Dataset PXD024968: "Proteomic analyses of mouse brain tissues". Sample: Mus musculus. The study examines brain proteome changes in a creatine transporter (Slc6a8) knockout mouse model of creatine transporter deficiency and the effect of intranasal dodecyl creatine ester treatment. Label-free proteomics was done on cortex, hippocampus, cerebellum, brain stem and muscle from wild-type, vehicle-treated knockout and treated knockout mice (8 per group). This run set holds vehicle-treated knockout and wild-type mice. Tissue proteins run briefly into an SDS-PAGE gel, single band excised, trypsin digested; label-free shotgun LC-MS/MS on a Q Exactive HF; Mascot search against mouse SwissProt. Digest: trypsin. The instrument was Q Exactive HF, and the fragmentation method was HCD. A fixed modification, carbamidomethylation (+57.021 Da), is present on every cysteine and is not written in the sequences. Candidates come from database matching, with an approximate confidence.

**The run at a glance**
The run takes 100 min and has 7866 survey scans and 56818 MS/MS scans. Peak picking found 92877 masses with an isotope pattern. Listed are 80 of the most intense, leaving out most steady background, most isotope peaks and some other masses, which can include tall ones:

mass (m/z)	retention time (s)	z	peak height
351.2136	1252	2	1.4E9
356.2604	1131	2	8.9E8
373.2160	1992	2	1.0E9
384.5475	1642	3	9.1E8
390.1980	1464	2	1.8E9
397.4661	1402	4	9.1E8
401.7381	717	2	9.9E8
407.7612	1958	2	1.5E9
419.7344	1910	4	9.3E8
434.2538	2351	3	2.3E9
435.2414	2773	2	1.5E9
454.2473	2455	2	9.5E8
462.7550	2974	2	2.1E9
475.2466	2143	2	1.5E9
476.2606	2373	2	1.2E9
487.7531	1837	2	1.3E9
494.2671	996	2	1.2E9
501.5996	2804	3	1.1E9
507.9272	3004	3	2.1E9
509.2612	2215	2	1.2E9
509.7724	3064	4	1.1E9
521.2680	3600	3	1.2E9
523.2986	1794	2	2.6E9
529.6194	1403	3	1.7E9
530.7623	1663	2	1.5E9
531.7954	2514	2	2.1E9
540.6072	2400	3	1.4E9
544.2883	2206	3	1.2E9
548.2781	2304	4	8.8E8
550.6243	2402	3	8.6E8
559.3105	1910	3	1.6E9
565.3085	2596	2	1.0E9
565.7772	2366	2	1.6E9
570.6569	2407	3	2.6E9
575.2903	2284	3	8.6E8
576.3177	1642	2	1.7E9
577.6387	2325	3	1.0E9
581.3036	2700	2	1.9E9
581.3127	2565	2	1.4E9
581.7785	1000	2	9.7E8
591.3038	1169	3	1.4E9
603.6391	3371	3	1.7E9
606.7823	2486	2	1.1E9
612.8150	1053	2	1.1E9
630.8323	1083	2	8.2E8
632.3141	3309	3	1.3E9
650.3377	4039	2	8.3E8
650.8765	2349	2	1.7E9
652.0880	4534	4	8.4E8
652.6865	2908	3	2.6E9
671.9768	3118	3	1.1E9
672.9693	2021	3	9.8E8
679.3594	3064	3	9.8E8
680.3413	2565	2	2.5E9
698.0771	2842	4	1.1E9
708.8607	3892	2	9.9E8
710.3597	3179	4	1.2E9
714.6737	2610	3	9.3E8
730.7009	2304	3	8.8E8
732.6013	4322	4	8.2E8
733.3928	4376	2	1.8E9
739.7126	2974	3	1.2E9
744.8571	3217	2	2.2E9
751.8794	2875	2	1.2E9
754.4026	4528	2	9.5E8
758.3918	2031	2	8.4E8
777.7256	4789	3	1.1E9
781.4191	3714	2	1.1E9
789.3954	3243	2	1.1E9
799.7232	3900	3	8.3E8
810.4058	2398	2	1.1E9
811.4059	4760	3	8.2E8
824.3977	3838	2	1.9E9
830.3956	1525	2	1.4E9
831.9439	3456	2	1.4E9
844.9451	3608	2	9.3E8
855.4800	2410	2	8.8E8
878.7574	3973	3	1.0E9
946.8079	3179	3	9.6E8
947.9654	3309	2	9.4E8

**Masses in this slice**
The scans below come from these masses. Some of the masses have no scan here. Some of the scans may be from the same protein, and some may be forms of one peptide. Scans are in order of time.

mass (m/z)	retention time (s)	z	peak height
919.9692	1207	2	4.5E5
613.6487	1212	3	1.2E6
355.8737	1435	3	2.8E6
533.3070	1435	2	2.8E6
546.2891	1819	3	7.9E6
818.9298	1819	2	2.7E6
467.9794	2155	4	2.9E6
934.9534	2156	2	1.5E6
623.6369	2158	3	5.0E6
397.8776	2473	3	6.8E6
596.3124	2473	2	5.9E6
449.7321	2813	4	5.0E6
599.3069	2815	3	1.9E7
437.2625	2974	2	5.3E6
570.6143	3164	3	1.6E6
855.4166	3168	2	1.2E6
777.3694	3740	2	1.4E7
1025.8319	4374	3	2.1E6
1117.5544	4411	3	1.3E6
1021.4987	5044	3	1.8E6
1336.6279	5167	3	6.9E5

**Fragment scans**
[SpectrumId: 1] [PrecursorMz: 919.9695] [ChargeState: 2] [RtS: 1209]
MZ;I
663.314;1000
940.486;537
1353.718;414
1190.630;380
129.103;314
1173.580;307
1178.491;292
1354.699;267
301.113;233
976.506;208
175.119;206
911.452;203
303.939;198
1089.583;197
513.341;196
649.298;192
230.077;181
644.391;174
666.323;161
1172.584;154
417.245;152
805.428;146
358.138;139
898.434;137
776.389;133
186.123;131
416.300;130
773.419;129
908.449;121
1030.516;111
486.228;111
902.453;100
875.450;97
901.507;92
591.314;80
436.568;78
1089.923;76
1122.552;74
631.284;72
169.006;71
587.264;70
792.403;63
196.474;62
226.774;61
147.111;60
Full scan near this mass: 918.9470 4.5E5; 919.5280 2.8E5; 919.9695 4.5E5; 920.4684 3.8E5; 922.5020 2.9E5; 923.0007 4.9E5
Peak identities:
mz,ion
147.111,y1 +K
776.389,y7
875.450,y8 +V
976.506,y9 +T
1089.583,y10 +L
1190.630,y11 +T
1353.718,y12 +Y
805.428,y15^2+ +AGK
230.077,b2 +ND
301.113,b3 +A
358.138,b4 +G
486.228,b5 +K
649.298,b6 +Y
129.103,y1-H2O
631.284,b6-H2O
911.452,precursor-NH3^2+
Best hit: NDAGKYTLTVENNSGKK
Probability correct: 0.99
From: Titin (Ttn, A2ASS6)

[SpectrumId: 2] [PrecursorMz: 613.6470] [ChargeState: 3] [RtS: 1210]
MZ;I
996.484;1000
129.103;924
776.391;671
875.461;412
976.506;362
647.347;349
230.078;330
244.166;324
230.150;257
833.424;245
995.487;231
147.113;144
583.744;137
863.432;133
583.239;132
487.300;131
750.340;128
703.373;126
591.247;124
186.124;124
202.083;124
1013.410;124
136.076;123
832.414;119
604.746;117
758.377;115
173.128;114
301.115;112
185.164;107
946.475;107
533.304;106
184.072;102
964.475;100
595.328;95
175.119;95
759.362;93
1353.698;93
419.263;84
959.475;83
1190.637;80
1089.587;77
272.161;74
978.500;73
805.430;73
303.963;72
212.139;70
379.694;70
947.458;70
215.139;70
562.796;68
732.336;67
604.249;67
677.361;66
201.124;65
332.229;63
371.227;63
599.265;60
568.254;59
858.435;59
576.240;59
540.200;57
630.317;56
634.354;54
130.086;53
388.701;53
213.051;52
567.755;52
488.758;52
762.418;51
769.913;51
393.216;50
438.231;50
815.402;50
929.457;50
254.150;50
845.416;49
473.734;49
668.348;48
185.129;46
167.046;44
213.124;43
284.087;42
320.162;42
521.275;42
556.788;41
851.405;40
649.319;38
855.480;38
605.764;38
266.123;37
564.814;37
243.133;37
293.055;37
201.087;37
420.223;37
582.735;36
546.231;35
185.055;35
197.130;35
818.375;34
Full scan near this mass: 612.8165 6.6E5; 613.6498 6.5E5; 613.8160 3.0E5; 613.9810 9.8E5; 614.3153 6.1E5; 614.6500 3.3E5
The same neutral mass as scan 1, at another charge and at about the same time. The peaks in common include scan 1's y1, y7, y8, y9, y10, y11, y12 and y15^2+.
Peak identities:
mz,ion
147.113,y1 +K
332.229,y3 +GK
419.263,y4 +S
533.304,y5 +N
647.347,y6 +N
776.391,y7 +E
388.701,y7^2+
875.461,y8 +V
438.231,y8^2+
976.506,y9 +T
488.758,y9^2+
1089.587,y10 +L
1190.637,y11 +T
1353.698,y12 +Y
677.361,y12^2+
769.913,y14^2+ +GK
805.430,y15^2+ +A
230.078,b2 +ND
301.115,b3 +A
750.340,b7
863.432,b8 +L
964.475,b9 +T
129.103,y1-H2O
130.086,y1-NH3
630.317,y6-NH3
758.377,y7-H2O
759.362,y7-NH3
379.694,y7-H2O^2+
858.435,y8-NH3
959.475,y9-NH3
668.348,y12-H2O^2+
213.051,b2-NH3
284.087,b3-NH3
732.336,b7-H2O
845.416,b8-H2O
947.458,b9-NH3
473.734,b9-H2O^2+
202.083,a2
173.128,TV-CO internal
186.124,GK internal
197.130,TL-H2O internal
201.124,TV internal
215.139,TL internal
420.223,AGKY internal
136.076,Y immonium
Best hit: NDAGKYTLTVENNSGKK
Probability correct: 0.99
From: Titin (Ttn, A2ASS6)
Probably co-isolated: TKYETDAIQR [z=2] - y1 175.119, b2 230.150, b3 393.216, y4 487.300, y6 703.373, y7 832.414

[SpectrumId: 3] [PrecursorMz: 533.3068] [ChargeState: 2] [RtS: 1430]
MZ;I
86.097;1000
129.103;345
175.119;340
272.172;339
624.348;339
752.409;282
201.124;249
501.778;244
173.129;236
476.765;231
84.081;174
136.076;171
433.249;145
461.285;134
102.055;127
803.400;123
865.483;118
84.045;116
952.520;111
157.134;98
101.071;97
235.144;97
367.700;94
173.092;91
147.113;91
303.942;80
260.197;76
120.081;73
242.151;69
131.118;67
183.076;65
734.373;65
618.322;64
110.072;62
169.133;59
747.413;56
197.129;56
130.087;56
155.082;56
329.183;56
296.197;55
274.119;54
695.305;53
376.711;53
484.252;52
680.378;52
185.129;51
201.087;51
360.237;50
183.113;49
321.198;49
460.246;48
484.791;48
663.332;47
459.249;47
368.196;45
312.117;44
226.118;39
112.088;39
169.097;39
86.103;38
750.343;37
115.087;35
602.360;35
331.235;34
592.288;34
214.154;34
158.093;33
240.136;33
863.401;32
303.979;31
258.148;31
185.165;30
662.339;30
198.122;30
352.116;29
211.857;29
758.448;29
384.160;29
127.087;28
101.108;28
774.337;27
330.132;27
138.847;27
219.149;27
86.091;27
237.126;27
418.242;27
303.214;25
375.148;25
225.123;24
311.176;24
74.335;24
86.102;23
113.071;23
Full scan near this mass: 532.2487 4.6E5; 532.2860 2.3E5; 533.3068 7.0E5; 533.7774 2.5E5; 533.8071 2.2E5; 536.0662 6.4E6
Peak identities:
mz,ion
175.119,y1 +R
303.214,y2 +K
360.237,y3 +G
461.285,y4 +T
624.348,y5 +Y
752.409,y6 +Q
376.711,y6^2+
865.483,y7 +L
433.249,y7^2+
952.520,y8 +S
476.765,y8^2+
201.124,b2 +IS
158.093,y1-NH3
367.700,y6-H2O^2+
368.196,y6-NH3^2+
183.113,b2-H2O
296.197,b3-H2O
173.129,a2
214.154,LQ-CO internal
242.151,LQ internal
329.183,SLQ internal
84.045,Q-NH3 immonium
84.081,K-NH3 immonium
86.097,L/I immonium
101.071,Q immonium
101.108,K immonium
112.088,R-NH3 immonium
136.076,Y immonium
Best hit: ISLQYTGKR
Probability correct: 0.99
From: Titin (Ttn, A2ASS6)

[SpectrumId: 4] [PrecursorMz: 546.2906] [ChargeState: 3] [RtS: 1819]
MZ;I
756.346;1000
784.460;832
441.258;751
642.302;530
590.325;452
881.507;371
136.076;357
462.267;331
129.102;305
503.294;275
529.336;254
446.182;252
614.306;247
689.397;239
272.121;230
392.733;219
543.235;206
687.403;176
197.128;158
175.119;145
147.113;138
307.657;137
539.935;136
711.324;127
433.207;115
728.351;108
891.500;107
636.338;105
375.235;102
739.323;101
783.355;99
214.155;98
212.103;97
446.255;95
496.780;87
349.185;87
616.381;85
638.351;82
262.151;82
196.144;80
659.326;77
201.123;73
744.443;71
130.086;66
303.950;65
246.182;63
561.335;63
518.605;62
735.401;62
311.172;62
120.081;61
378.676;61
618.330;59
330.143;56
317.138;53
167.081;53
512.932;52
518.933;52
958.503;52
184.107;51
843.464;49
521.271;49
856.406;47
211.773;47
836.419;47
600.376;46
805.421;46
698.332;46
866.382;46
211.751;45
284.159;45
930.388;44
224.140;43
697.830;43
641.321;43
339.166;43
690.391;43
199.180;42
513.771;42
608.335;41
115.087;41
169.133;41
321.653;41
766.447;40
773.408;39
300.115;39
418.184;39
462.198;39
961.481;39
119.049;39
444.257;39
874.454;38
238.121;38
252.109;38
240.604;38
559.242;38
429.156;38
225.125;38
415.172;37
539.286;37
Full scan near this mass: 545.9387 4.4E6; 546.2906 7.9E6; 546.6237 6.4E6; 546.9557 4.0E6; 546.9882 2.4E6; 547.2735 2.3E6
Peak identities:
mz,ion
147.113,y1 +K
246.182,y2 +V
529.336,y5 +PSV
600.376,y6 +A
687.403,y7 +S
784.460,y8 +P
392.733,y8^2+
881.507,y9 +P
441.258,y9^2+
317.138,b2 +CR
446.182,b3 +E
543.235,b4 +P
272.121,b4^2+
642.302,b5 +V
321.653,b5^2+
756.346,b6 +N
378.676,b6^2+
129.102,y1-H2O
130.086,y1-NH3
766.447,y8-H2O
300.115,b2-NH3
429.156,b3-NH3
739.323,b6-NH3
418.184,a3
614.306,a5
728.351,a6
169.133,PV-CO internal
184.107,NP-CO internal
197.128,PV internal
212.103,NP internal
284.159,PSV internal
311.172,PVN internal
539.286,PSAPSV internal
Best hit: CREPVNPPSAPSVVK
Probability correct: 0.90
From: Titin (Ttn, A2ASS6)
Probably co-isolated: QLDEKDAM[+15.9949]VSQLSR [z=3] - y1 175.119, y2 262.151, y3 375.235, y4 503.294, y5 590.325, y6 689.397

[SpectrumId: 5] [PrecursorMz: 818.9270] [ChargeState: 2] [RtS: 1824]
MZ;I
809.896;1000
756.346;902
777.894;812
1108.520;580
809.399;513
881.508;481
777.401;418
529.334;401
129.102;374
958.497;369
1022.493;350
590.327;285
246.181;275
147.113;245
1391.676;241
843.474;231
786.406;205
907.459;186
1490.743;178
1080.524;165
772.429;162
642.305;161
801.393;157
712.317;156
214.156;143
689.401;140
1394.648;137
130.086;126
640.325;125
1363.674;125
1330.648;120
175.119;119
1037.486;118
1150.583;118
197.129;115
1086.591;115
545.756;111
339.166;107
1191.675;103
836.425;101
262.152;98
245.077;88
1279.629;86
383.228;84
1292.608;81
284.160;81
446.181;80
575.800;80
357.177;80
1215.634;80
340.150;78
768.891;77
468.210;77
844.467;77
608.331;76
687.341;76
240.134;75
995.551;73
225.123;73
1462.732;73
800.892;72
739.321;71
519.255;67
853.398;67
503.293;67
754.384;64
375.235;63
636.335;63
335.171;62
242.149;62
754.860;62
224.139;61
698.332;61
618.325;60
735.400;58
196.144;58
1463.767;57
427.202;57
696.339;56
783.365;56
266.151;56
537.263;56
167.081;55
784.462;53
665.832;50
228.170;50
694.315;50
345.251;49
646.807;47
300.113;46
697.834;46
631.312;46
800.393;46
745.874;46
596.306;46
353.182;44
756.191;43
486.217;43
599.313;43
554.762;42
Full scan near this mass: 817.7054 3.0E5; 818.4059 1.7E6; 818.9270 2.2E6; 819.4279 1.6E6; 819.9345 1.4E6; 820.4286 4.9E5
The same neutral mass as scan 4, at another charge and at about the same time. Recurring here: that scan's b3, b5, b6, y1, y2, y5, y8 and y9.
Peak identities:
mz,ion
147.113,y1 +K
246.181,y2 +V
345.251,y3 +V
529.334,y5 +PS
784.462,y8 +PSA
881.508,y9 +P
995.551,y10 +N
1191.675,y12 +PV
446.181,b3 +CRE
642.305,b5 +PV
756.346,b6 +N
853.398,b7 +P
427.202,b7^2+
1037.486,b9 +PS
1108.520,b10 +A
554.762,b10^2+
1292.608,b12 +PS
646.807,b12^2+
1391.676,b13 +V
696.339,b13^2+
1490.743,b14 +V
745.874,b14^2+
129.102,y1-H2O
130.086,y1-NH3
228.170,y2-H2O
300.113,b2-NH3
739.321,b6-NH3
545.756,b10-H2O^2+
687.341,b13-H2O^2+
1080.524,a10
1363.674,a13
266.151,PSV-H2O internal
284.160,PSV internal
353.182,PPSA internal
383.228,PSVV internal
537.263,PPSAPS internal
Best hit: CREPVNPPSAPSVVK
Probability correct: 0.99
From: Titin (Ttn, A2ASS6)
Probably co-isolated: QLDEKDAM[+15.9949]VSQLSR [z=2] - y1 175.119, b2 242.149, y2 262.152, b3 357.177, y3 375.235, b4 486.217, y4 503.293, y5 590.327, y7 836.425, y9 1022.493, y10 1150.583, y11 1279.629

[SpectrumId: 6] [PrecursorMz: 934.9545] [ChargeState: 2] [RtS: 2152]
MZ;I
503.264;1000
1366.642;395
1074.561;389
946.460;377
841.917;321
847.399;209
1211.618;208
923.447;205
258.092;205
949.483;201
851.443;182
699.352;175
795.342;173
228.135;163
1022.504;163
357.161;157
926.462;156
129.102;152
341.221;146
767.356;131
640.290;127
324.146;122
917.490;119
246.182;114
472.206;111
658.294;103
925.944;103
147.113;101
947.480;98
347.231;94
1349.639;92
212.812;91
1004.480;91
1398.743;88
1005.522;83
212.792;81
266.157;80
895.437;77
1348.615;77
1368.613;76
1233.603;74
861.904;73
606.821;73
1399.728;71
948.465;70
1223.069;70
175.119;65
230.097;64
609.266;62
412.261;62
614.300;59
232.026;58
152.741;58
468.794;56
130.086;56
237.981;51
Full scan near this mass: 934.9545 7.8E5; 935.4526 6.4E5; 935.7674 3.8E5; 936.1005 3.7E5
Peak identities:
mz,ion
147.113,y1 +K
246.182,y2 +V
503.264,y4 +PC
847.399,y7 +NTE
946.460,y8 +V
1074.561,y9 +K
1211.618,y10 +H
699.352,y11^2+ +W
841.917,y14^2+ +LGD
472.206,b5
795.342,b7 +WH
923.447,b8 +K
1022.504,b9 +V
1366.642,b12 +NTE
861.904,b15^2+ +PCV
129.102,y1-H2O
130.086,y1-NH3
614.300,y5-H2O
1348.615,b12-H2O
895.437,a8
925.944,precursor-H2O^2+
230.097,PC-CO internal
258.092,PC internal
324.146,WH internal
357.161,PCV internal
Best hit: ADLGDWHKVNTEPCVK
Probability correct: 0.99
From: Titin (Ttn, A2ASS6)

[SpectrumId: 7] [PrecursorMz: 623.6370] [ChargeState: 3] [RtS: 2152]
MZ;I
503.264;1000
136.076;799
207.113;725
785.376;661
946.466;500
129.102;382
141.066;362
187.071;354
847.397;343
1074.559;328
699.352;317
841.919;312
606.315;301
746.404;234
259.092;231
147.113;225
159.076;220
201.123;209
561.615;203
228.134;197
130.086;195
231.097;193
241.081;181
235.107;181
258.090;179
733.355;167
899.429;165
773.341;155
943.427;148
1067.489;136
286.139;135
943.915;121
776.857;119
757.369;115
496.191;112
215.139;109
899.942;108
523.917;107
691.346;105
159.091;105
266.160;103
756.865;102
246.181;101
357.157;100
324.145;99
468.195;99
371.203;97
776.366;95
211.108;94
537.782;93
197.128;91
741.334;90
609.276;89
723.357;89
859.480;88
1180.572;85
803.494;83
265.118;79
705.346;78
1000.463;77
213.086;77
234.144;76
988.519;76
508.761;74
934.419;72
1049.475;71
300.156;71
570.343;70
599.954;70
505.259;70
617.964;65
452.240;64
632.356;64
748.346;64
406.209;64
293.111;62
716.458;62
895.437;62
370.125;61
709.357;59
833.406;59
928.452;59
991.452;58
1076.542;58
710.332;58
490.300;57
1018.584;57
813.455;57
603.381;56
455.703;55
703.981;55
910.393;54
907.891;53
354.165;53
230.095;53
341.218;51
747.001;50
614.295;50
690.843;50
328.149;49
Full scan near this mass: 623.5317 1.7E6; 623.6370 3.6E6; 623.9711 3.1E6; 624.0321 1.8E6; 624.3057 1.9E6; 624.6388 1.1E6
The same neutral mass as scan 6, at another charge and at about the same time. Recurring here: scan 6's y1, y2, y4, y7, y8, y9, y11^2+ and y14^2+.
Peak identities:
mz,ion
147.113,y1 +K
246.181,y2 +V
406.209,y3 +C
503.264,y4 +P
733.355,y6 +TE
847.397,y7 +N
946.466,y8 +V
1074.559,y9 +K
537.782,y9^2+
606.315,y10^2+ +H
699.352,y11^2+ +W
756.865,y12^2+ +D
785.376,y13^2+ +G
523.917,y13^3+
841.919,y14^2+ +L
561.615,y14^3+
899.429,y15^2+ +D
599.954,y15^3+
187.071,b2 +AD
300.156,b3 +L
129.102,y1-H2O
130.086,y1-NH3
614.295,y5-H2O
928.452,y8-H2O
690.843,y11-NH3^2+
748.346,y12-NH3^2+
776.366,y13-H2O^2+
776.857,y13-NH3^2+
833.406,y14-NH3^2+
159.076,a2
617.964,precursor-NH3^3+
213.086,TE-H2O internal
230.095,PC-CO internal
231.097,TE internal
258.090,PC internal
266.160,HK internal
286.139,DLG internal
324.145,WH internal
328.149,TEP internal
357.157,PCV internal
452.240,WHK internal
496.191,GDWH internal
159.091,W immonium
757.369,y12^2+ 13C
Best hit: ADLGDWHKVNTEPCVK
Probability correct: 0.99
From: Titin (Ttn, A2ASS6)

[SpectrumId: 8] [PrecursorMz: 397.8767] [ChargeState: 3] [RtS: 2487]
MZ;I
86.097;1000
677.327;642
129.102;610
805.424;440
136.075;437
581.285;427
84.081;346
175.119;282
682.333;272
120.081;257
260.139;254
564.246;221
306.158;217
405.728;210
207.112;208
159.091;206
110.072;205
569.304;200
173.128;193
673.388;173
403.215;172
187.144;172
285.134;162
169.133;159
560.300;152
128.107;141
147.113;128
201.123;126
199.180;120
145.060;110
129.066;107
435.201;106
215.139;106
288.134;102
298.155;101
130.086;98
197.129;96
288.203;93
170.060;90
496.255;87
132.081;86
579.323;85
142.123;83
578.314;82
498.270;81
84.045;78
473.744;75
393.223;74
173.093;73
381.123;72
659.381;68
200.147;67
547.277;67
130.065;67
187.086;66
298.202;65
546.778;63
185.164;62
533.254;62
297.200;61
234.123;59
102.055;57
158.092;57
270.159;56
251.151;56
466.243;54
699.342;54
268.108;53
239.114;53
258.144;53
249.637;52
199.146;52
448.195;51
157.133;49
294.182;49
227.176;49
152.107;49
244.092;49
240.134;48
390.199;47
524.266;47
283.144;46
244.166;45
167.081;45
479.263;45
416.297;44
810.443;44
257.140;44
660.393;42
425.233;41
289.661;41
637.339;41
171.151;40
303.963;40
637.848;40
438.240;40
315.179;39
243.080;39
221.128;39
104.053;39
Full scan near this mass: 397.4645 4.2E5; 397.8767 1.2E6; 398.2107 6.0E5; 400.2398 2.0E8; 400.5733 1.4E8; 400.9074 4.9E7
Peak identities:
mz,ion
175.119,y1 +R
306.158,y2 +M
435.201,y3 +E
564.246,y4 +E
677.327,y5 +L
805.424,y6 +K
403.215,y6^2+
496.255,y7^2+ +W
546.778,y8^2+ +T
201.123,b2 +VT
158.092,y1-NH3
498.270,b4-NH3
249.637,b4-NH3^2+
173.128,a2
84.045,E-H2O immonium
84.081,K-NH3 immonium
86.097,L/I immonium
102.055,E immonium
104.053,M immonium
159.091,W immonium
547.277,y8^2+ 13C
Best hit: VTWKLEEMR
Probability correct: 0.99
From: Titin (Ttn, A2ASS6)

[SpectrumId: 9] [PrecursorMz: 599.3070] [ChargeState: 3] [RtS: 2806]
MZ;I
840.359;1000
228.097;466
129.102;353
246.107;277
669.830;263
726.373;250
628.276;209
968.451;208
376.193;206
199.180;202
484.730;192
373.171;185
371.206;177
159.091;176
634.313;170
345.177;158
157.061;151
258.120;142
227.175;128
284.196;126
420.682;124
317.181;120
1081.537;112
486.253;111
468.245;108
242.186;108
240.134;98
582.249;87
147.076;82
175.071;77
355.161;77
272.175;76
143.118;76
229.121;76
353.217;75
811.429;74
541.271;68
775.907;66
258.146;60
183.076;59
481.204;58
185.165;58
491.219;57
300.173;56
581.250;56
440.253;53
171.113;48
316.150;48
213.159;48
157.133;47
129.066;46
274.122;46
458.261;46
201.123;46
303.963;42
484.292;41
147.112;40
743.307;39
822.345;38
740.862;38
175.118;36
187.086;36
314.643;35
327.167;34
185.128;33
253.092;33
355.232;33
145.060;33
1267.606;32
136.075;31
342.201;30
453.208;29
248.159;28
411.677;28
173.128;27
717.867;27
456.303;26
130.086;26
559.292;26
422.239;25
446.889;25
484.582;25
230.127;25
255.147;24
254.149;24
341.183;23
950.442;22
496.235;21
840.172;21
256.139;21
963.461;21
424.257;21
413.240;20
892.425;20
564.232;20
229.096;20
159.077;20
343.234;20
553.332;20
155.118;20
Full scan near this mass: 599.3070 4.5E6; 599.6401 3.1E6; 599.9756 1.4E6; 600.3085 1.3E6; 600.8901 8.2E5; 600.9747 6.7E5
Peak identities:
mz,ion
175.118,y1 +R
376.193,y4 +GGS
491.219,y5 +D
628.276,y6 +H
314.643,y6^2+
743.307,y7 +D
840.359,y8 +P
420.682,y8^2+
968.451,y9 +K
484.730,y9^2+
1081.537,y10 +L
541.271,y10^2+
1267.606,y11 +W
634.313,y11^2+
669.830,y12^2+ +A
726.373,y13^2+ +L
775.907,y14^2+ +V
811.429,y15^2+ +A
175.071,b2 +SS
246.107,b3 +A
345.177,b4 +V
458.261,b5 +L
822.345,y8-H2O
411.677,y8-H2O^2+
950.442,y9-H2O
157.061,b2-H2O
228.097,b3-H2O
327.167,b4-H2O
440.253,b5-H2O
147.076,a2
317.181,a4
143.118,AV-CO internal
145.060,GS internal
157.133,LA-CO internal
159.077,SA internal
171.113,AV internal
185.128,LA internal
185.165,VL-CO internal
213.159,VL internal
240.134,SAV-H2O internal
242.186,LK internal
253.092,DH internal
258.146,SAV internal
272.175,WL-CO internal
284.196,AVL internal
300.173,WL internal
341.183,KPD internal
355.232,AVLA internal
371.206,LAW internal
484.292,LAWL internal
159.091,W immonium
Best hit: SSAVLAWLKPDHDGGSR
Probability correct: 0.99
From: Titin (Ttn, A2ASS6)

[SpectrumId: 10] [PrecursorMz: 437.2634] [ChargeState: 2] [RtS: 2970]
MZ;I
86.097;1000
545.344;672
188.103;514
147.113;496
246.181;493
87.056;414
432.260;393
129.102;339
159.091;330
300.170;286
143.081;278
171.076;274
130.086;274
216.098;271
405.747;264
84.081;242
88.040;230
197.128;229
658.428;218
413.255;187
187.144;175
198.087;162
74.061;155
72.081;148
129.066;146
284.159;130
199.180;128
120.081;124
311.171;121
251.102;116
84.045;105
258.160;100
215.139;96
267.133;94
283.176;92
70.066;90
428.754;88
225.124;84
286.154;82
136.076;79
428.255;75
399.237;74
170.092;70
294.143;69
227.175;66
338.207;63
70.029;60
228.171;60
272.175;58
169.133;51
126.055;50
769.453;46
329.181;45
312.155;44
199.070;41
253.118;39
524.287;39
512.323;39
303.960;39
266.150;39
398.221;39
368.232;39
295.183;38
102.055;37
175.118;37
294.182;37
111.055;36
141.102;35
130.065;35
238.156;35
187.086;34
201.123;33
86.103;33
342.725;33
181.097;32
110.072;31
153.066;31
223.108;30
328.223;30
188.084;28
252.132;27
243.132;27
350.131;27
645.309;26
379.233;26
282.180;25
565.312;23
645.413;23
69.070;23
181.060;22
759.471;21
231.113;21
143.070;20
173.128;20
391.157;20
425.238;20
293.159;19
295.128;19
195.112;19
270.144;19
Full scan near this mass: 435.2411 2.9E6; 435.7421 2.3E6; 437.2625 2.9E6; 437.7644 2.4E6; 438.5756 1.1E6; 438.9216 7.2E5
Peak identities:
mz,ion
147.113,y1 +K
246.181,y2 +V
432.260,y3 +W
545.344,y4 +L
658.428,y5 +I
759.471,y6 +T
216.098,b2 +NT
329.181,b3 +I
129.102,y1-H2O
130.086,y1-NH3
228.171,y2-H2O
198.087,b2-H2O
199.070,b2-NH3
311.171,b3-H2O
312.155,b3-NH3
425.238,b4-NH3
87.056,a1
188.103,a2
428.255,precursor-H2O^2+
428.754,precursor-NH3^2+
187.144,TI-CO internal
197.128,TI-H2O internal
199.180,IL-CO internal
215.139,TI internal
227.175,IL internal
258.160,WV-CO internal
272.175,LW-CO internal
286.154,WV internal
300.170,LW internal
328.223,TIL internal
399.237,LWV internal
413.255,ILW internal
512.323,ILWV internal
72.081,V immonium
74.061,T immonium
84.081,K-NH3 immonium
86.097,L/I immonium
159.091,W immonium
Best hit: NTILWVK
Probability correct: 0.99
From: Titin (Ttn, A2ASS6)

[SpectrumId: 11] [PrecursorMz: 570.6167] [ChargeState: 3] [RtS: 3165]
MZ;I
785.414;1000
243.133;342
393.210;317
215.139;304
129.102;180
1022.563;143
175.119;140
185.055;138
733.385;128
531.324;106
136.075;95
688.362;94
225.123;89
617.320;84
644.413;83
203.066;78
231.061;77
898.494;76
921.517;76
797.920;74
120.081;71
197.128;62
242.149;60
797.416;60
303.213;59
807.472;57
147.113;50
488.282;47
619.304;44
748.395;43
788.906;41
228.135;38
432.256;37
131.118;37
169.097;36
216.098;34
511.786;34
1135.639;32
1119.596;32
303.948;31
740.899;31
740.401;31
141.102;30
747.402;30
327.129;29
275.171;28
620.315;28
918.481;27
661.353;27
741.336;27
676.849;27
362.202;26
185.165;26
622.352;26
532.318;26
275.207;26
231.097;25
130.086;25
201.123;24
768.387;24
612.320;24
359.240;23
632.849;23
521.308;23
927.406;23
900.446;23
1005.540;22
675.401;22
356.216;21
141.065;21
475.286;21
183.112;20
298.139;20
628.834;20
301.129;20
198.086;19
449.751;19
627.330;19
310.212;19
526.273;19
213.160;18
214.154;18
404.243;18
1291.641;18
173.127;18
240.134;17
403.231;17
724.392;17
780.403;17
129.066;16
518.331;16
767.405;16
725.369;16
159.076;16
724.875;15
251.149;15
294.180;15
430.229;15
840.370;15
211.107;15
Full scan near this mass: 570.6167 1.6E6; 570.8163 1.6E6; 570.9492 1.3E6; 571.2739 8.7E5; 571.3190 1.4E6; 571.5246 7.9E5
Peak identities:
mz,ion
175.119,y1 +R
303.213,y2 +K
432.256,y3 +E
531.324,y4 +V
644.413,y5 +I
807.472,y6 +Y
404.243,y6^2+
921.517,y7 +N
1022.563,y8 +T
511.786,y8^2+
1135.639,y9 +I
632.849,y10^2+ +E
740.401,y13^2+ +GGT
231.061,b2 +DD
1005.540,y8-NH3
788.906,y14-H2O^2+
203.066,a2
198.086,GGT-H2O internal
216.098,GGT internal
136.075,Y immonium
740.899,y13^2+ 13C
Best hit: DDGGTEITNYIVEKR
Probability correct: 0.99
From: Titin (Ttn, A2ASS6)
Probably co-isolated: NVHFGDAADYTFVAGK [z=3] - y1 147.113, y3 275.171, y5 521.308, y6 622.352, b7 741.336, y8 900.446

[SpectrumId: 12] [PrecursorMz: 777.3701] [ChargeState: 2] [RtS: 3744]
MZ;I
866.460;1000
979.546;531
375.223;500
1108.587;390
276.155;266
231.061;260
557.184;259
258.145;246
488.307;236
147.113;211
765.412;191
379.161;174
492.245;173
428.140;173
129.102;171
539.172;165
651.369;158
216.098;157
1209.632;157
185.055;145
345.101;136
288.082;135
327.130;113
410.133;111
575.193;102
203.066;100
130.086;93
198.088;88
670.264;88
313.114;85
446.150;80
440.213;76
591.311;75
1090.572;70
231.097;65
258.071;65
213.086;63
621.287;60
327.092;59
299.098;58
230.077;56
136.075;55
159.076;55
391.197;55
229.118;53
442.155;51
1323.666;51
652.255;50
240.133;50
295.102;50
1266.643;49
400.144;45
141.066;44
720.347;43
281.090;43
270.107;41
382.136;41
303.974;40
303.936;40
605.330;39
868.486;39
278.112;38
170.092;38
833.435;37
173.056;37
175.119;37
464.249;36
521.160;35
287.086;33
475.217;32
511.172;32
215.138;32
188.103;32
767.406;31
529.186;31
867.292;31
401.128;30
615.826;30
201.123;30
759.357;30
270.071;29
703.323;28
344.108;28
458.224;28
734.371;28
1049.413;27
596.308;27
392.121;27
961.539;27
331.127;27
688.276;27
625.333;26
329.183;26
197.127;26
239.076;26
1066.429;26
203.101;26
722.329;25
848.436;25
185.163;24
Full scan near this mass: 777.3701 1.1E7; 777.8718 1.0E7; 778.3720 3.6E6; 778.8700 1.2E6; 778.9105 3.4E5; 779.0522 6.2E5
Against scan 11, this peptide measures about 156.10 Da lighter. Shared peaks include that scan's b2. Shifted by that mass: that scan's y2 to 147.113 (y1 here), y3 to 276.155 (y2 here), y4 to 375.223 (y3 here), y5 to 488.307 (y4 here), y6 to 651.369 (y5 here).
Peak identities:
mz,ion
147.113,y1 +K
276.155,y2 +E
375.223,y3 +V
488.307,y4 +I
651.369,y5 +Y
765.412,y6 +N
866.460,y7 +T
979.546,y8 +I
1108.587,y9 +E
1209.632,y10 +T
1323.666,y12 +GG
231.061,b2 +DD
288.082,b3 +G
345.101,b4 +G
446.150,b5 +T
575.193,b6 +E
688.276,b7 +I
1066.429,b10 +TNY
129.102,y1-H2O
130.086,y1-NH3
258.145,y2-H2O
961.539,y8-H2O
1090.572,y9-H2O
270.071,b3-H2O
327.092,b4-H2O
428.140,b5-H2O
557.184,b6-H2O
670.264,b7-H2O
1049.413,b10-NH3
203.066,a2
141.066,GT-H2O internal
159.076,GT internal
173.056,DG internal
188.103,TN-CO internal
197.127,IT-H2O internal
198.088,TN-H2O internal
201.123,VE-CO internal
203.101,TE-CO internal
213.086,TE-H2O internal
215.138,IT internal
216.098,TN internal
229.118,VE internal
230.077,DGG internal
231.097,TE internal
278.112,NY internal
329.183,ITN internal
379.161,TNY internal
391.197,NYI internal
458.224,EITN internal
492.245,ITNY internal
136.075,Y immonium
Best hit: DDGGTEITNYIVEK
Probability correct: 0.99
From: Titin (Ttn, A2ASS6)

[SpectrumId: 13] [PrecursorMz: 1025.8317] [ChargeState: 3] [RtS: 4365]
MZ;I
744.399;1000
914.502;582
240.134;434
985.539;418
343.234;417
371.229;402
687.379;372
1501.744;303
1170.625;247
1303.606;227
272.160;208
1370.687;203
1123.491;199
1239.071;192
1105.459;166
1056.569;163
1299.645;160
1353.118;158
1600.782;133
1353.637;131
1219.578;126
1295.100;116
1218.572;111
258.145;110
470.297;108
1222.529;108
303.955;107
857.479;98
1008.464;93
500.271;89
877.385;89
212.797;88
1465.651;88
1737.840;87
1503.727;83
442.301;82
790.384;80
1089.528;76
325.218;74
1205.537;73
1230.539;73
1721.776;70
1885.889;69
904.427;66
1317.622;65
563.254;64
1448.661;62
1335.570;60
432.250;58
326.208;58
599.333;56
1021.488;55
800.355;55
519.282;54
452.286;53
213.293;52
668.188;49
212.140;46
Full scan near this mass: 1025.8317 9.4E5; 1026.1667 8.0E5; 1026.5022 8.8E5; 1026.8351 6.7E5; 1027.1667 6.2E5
Peak identities:
mz,ion
432.250,y4
519.282,y5 +S
687.379,y7 +PA
744.399,y8 +G
857.479,y9 +I
914.502,y10 +G
985.539,y11 +A
1056.569,y12 +A
1170.625,y13 +N
1299.645,y14 +E
1370.687,y15 +A
1501.744,y16 +M
1600.782,y17 +V
1737.840,y18 +H
1239.071,y24^2+
1303.606,y25^2+ +E
1353.118,y26^2+ +V
258.145,b3 +VTG
371.229,b4 +L
470.297,b5 +V
599.333,b6 +E
1230.539,y24-NH3^2+
1295.100,y25-NH3^2+
240.134,b3-H2O
452.286,b5-H2O
343.234,a4
442.301,a5
272.160,TGL internal
Best hit: VTGLVEGNEYEFHVMAENAAGIGPASGISR
Probability correct: 0.99
From: Titin (Ttn, A2ASS6)

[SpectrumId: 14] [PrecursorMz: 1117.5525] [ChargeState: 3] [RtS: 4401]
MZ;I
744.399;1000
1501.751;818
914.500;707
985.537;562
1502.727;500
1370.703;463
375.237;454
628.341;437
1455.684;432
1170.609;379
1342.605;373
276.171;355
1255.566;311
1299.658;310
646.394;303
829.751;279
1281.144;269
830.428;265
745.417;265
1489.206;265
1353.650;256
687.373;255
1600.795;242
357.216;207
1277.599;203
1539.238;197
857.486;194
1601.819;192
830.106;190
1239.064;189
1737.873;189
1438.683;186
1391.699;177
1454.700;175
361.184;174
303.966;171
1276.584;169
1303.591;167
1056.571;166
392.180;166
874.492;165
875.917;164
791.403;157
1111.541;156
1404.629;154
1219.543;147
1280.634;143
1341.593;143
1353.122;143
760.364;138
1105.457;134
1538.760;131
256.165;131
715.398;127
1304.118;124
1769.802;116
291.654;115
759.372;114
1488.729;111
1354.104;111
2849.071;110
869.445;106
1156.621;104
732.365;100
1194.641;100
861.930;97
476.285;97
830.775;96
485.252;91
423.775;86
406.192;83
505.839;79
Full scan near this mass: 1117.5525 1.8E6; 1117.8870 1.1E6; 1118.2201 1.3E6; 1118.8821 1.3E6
Relative to scan 13, this peptide measures about 275.16 Da heavier. Shared peaks include that scan's y14, y15, y16, y17, y18, y24^2+, y25^2+ and y26^2+. Shifted by that mass: that scan's b4 to 646.394 (b6 here), b6 to 874.492 (b8 here).
Peak identities:
mz,ion
687.373,y7
744.399,y8 +G
857.486,y9 +I
914.500,y10 +G
985.537,y11 +A
1056.571,y12 +A
1170.609,y13 +N
1299.658,y14 +E
1370.703,y15 +A
1501.751,y16 +M
1600.795,y17 +V
1737.873,y18 +H
869.445,y18^2+
1239.064,y24^2+
1303.591,y25^2+ +E
1353.122,y26^2+ +V
276.171,b2 +FK
375.237,b3 +V
476.285,b4 +T
646.394,b6 +GL
874.492,b8 +VE
875.917,b15^2+
1304.118,b24^2+
1488.729,b29^2+
357.216,y3-H2O
1353.650,y15-NH3
1156.621,b11-H2O
1111.541,precursor-H2O^3+
Best hit: FKVTGLVEGNEYEFHVMAENAAGIGPASGISR
Probability correct: 0.99
From: Titin (Ttn, A2ASS6)

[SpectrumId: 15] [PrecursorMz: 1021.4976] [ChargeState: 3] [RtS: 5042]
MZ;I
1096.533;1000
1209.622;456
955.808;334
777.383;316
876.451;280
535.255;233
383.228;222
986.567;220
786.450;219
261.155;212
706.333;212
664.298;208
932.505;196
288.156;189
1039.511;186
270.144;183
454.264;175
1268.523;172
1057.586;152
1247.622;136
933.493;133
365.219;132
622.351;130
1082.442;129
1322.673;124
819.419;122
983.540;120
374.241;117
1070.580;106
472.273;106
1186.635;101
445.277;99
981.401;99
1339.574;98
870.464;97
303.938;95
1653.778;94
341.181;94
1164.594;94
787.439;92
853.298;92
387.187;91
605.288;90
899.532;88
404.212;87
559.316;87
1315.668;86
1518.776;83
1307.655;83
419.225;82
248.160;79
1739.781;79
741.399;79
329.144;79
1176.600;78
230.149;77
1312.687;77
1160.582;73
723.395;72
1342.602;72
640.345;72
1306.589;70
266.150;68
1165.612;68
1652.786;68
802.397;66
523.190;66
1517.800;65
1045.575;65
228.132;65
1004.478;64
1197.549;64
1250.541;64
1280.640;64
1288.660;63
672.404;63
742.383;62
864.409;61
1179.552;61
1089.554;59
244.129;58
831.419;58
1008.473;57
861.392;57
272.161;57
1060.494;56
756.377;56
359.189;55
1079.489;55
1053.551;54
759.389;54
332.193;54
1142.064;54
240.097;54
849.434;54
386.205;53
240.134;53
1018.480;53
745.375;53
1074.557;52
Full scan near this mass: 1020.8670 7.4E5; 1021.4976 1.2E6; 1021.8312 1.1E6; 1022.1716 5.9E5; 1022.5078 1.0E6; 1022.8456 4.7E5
Peak identities:
mz,ion
404.212,y3 +QEK
535.255,y4 +M
664.298,y5 +E
777.383,y6 +L
876.451,y7 +V
1039.511,y8 +Y
1096.533,y9 +G
1209.622,y10 +I
288.156,b3 +SIS
472.273,b5 +LA
1739.781,b16
386.205,y3-H2O
387.187,y3-NH3
270.144,b3-H2O
383.228,b4-H2O
454.264,b5-H2O
640.345,b6-H2O
741.399,b7-H2O
870.464,b8-NH3
861.392,b16-H2O^2+
272.161,SLA internal
Best hit: SISLAWTKPM[+15.9949]YDGGTDIIGYVLEMQEK at M+1
Probability correct: 0.85
Not ruled out: SISLAWTKP[+15.9949]MYDGGTDIIGYVLEMQEK at M+1 (prob. 0.05)
These differ only in where the modification sits.
From: Titin (Ttn, A2ASS6)

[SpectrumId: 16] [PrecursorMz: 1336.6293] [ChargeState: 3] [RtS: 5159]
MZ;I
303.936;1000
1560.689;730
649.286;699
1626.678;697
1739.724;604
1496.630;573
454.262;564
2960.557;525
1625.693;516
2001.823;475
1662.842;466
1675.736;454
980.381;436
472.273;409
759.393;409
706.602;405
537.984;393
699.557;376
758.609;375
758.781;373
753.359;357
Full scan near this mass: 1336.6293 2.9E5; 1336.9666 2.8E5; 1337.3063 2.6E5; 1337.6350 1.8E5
Peak identities:
mz,ion
649.286,y4
980.381,y7 +DTD
1496.630,y11
1625.693,y12 +E
1560.689,y26^2+
472.273,b5
759.393,b7 +WT
454.262,b5-H2O
Best hit: SISLAWTKPMYDGGTDIIGYVLEMQEKDTDQWCR at M+1
Probability correct: 0.60
Not ruled out: none of these (prob. 0.40)
From: Titin (Ttn, A2ASS6), if the peptide is right

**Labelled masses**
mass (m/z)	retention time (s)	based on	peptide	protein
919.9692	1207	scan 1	NDAGKYTLTVENNSGKK	Ttn
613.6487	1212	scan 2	NDAGKYTLTVENNSGKK	Ttn
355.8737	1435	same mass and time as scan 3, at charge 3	ISLQYTGKR	Ttn
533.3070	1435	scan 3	ISLQYTGKR	Ttn
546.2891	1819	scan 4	CREPVNPPSAPSVVK	Ttn
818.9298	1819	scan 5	CREPVNPPSAPSVVK	Ttn
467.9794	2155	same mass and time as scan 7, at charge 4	ADLGDWHKVNTEPCVK	Ttn
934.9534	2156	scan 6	ADLGDWHKVNTEPCVK	Ttn
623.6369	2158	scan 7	ADLGDWHKVNTEPCVK	Ttn
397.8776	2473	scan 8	VTWKLEEMR	Ttn
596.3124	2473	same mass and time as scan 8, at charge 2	VTWKLEEMR	Ttn
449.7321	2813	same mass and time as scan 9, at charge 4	SSAVLAWLKPDHDGGSR	Ttn
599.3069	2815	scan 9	SSAVLAWLKPDHDGGSR	Ttn
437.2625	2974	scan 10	NTILWVK	Ttn
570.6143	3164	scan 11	DDGGTEITNYIVEKR	Ttn
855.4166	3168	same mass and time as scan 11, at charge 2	DDGGTEITNYIVEKR	Ttn
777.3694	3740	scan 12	DDGGTEITNYIVEK	Ttn
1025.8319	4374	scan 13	VTGLVEGNEYEFHVMAENAAGIGPASGISR	Ttn
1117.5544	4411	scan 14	FKVTGLVEGNEYEFHVMAENAAGIGPASGISR	Ttn
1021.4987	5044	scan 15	SISLAWTKPM[+15.9949]YDGGTDIIGYVLEMQEK at M+1 (site uncertain)	Ttn
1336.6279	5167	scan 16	SISLAWTKPMYDGGTDIIGYVLEMQEKDTDQWCR at M+1 (uncertain)	Ttn, if the peptide is right

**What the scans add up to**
- Scans 1, 2, 3, 4, 5, 6, 7, 8, 9, 10, 11, 12, 13, 14 and 15: 12 peptides of Titin (Ttn, A2ASS6). These scans cover residues 30001-30032, 30036-30050, 30084-30099, 30210-30226, 30349-30365, 30468-30476, 30556-30570, 30672-30678, 30883-30891 and 31146-31172 of its 35213 residues. Scan 16 may belong here too.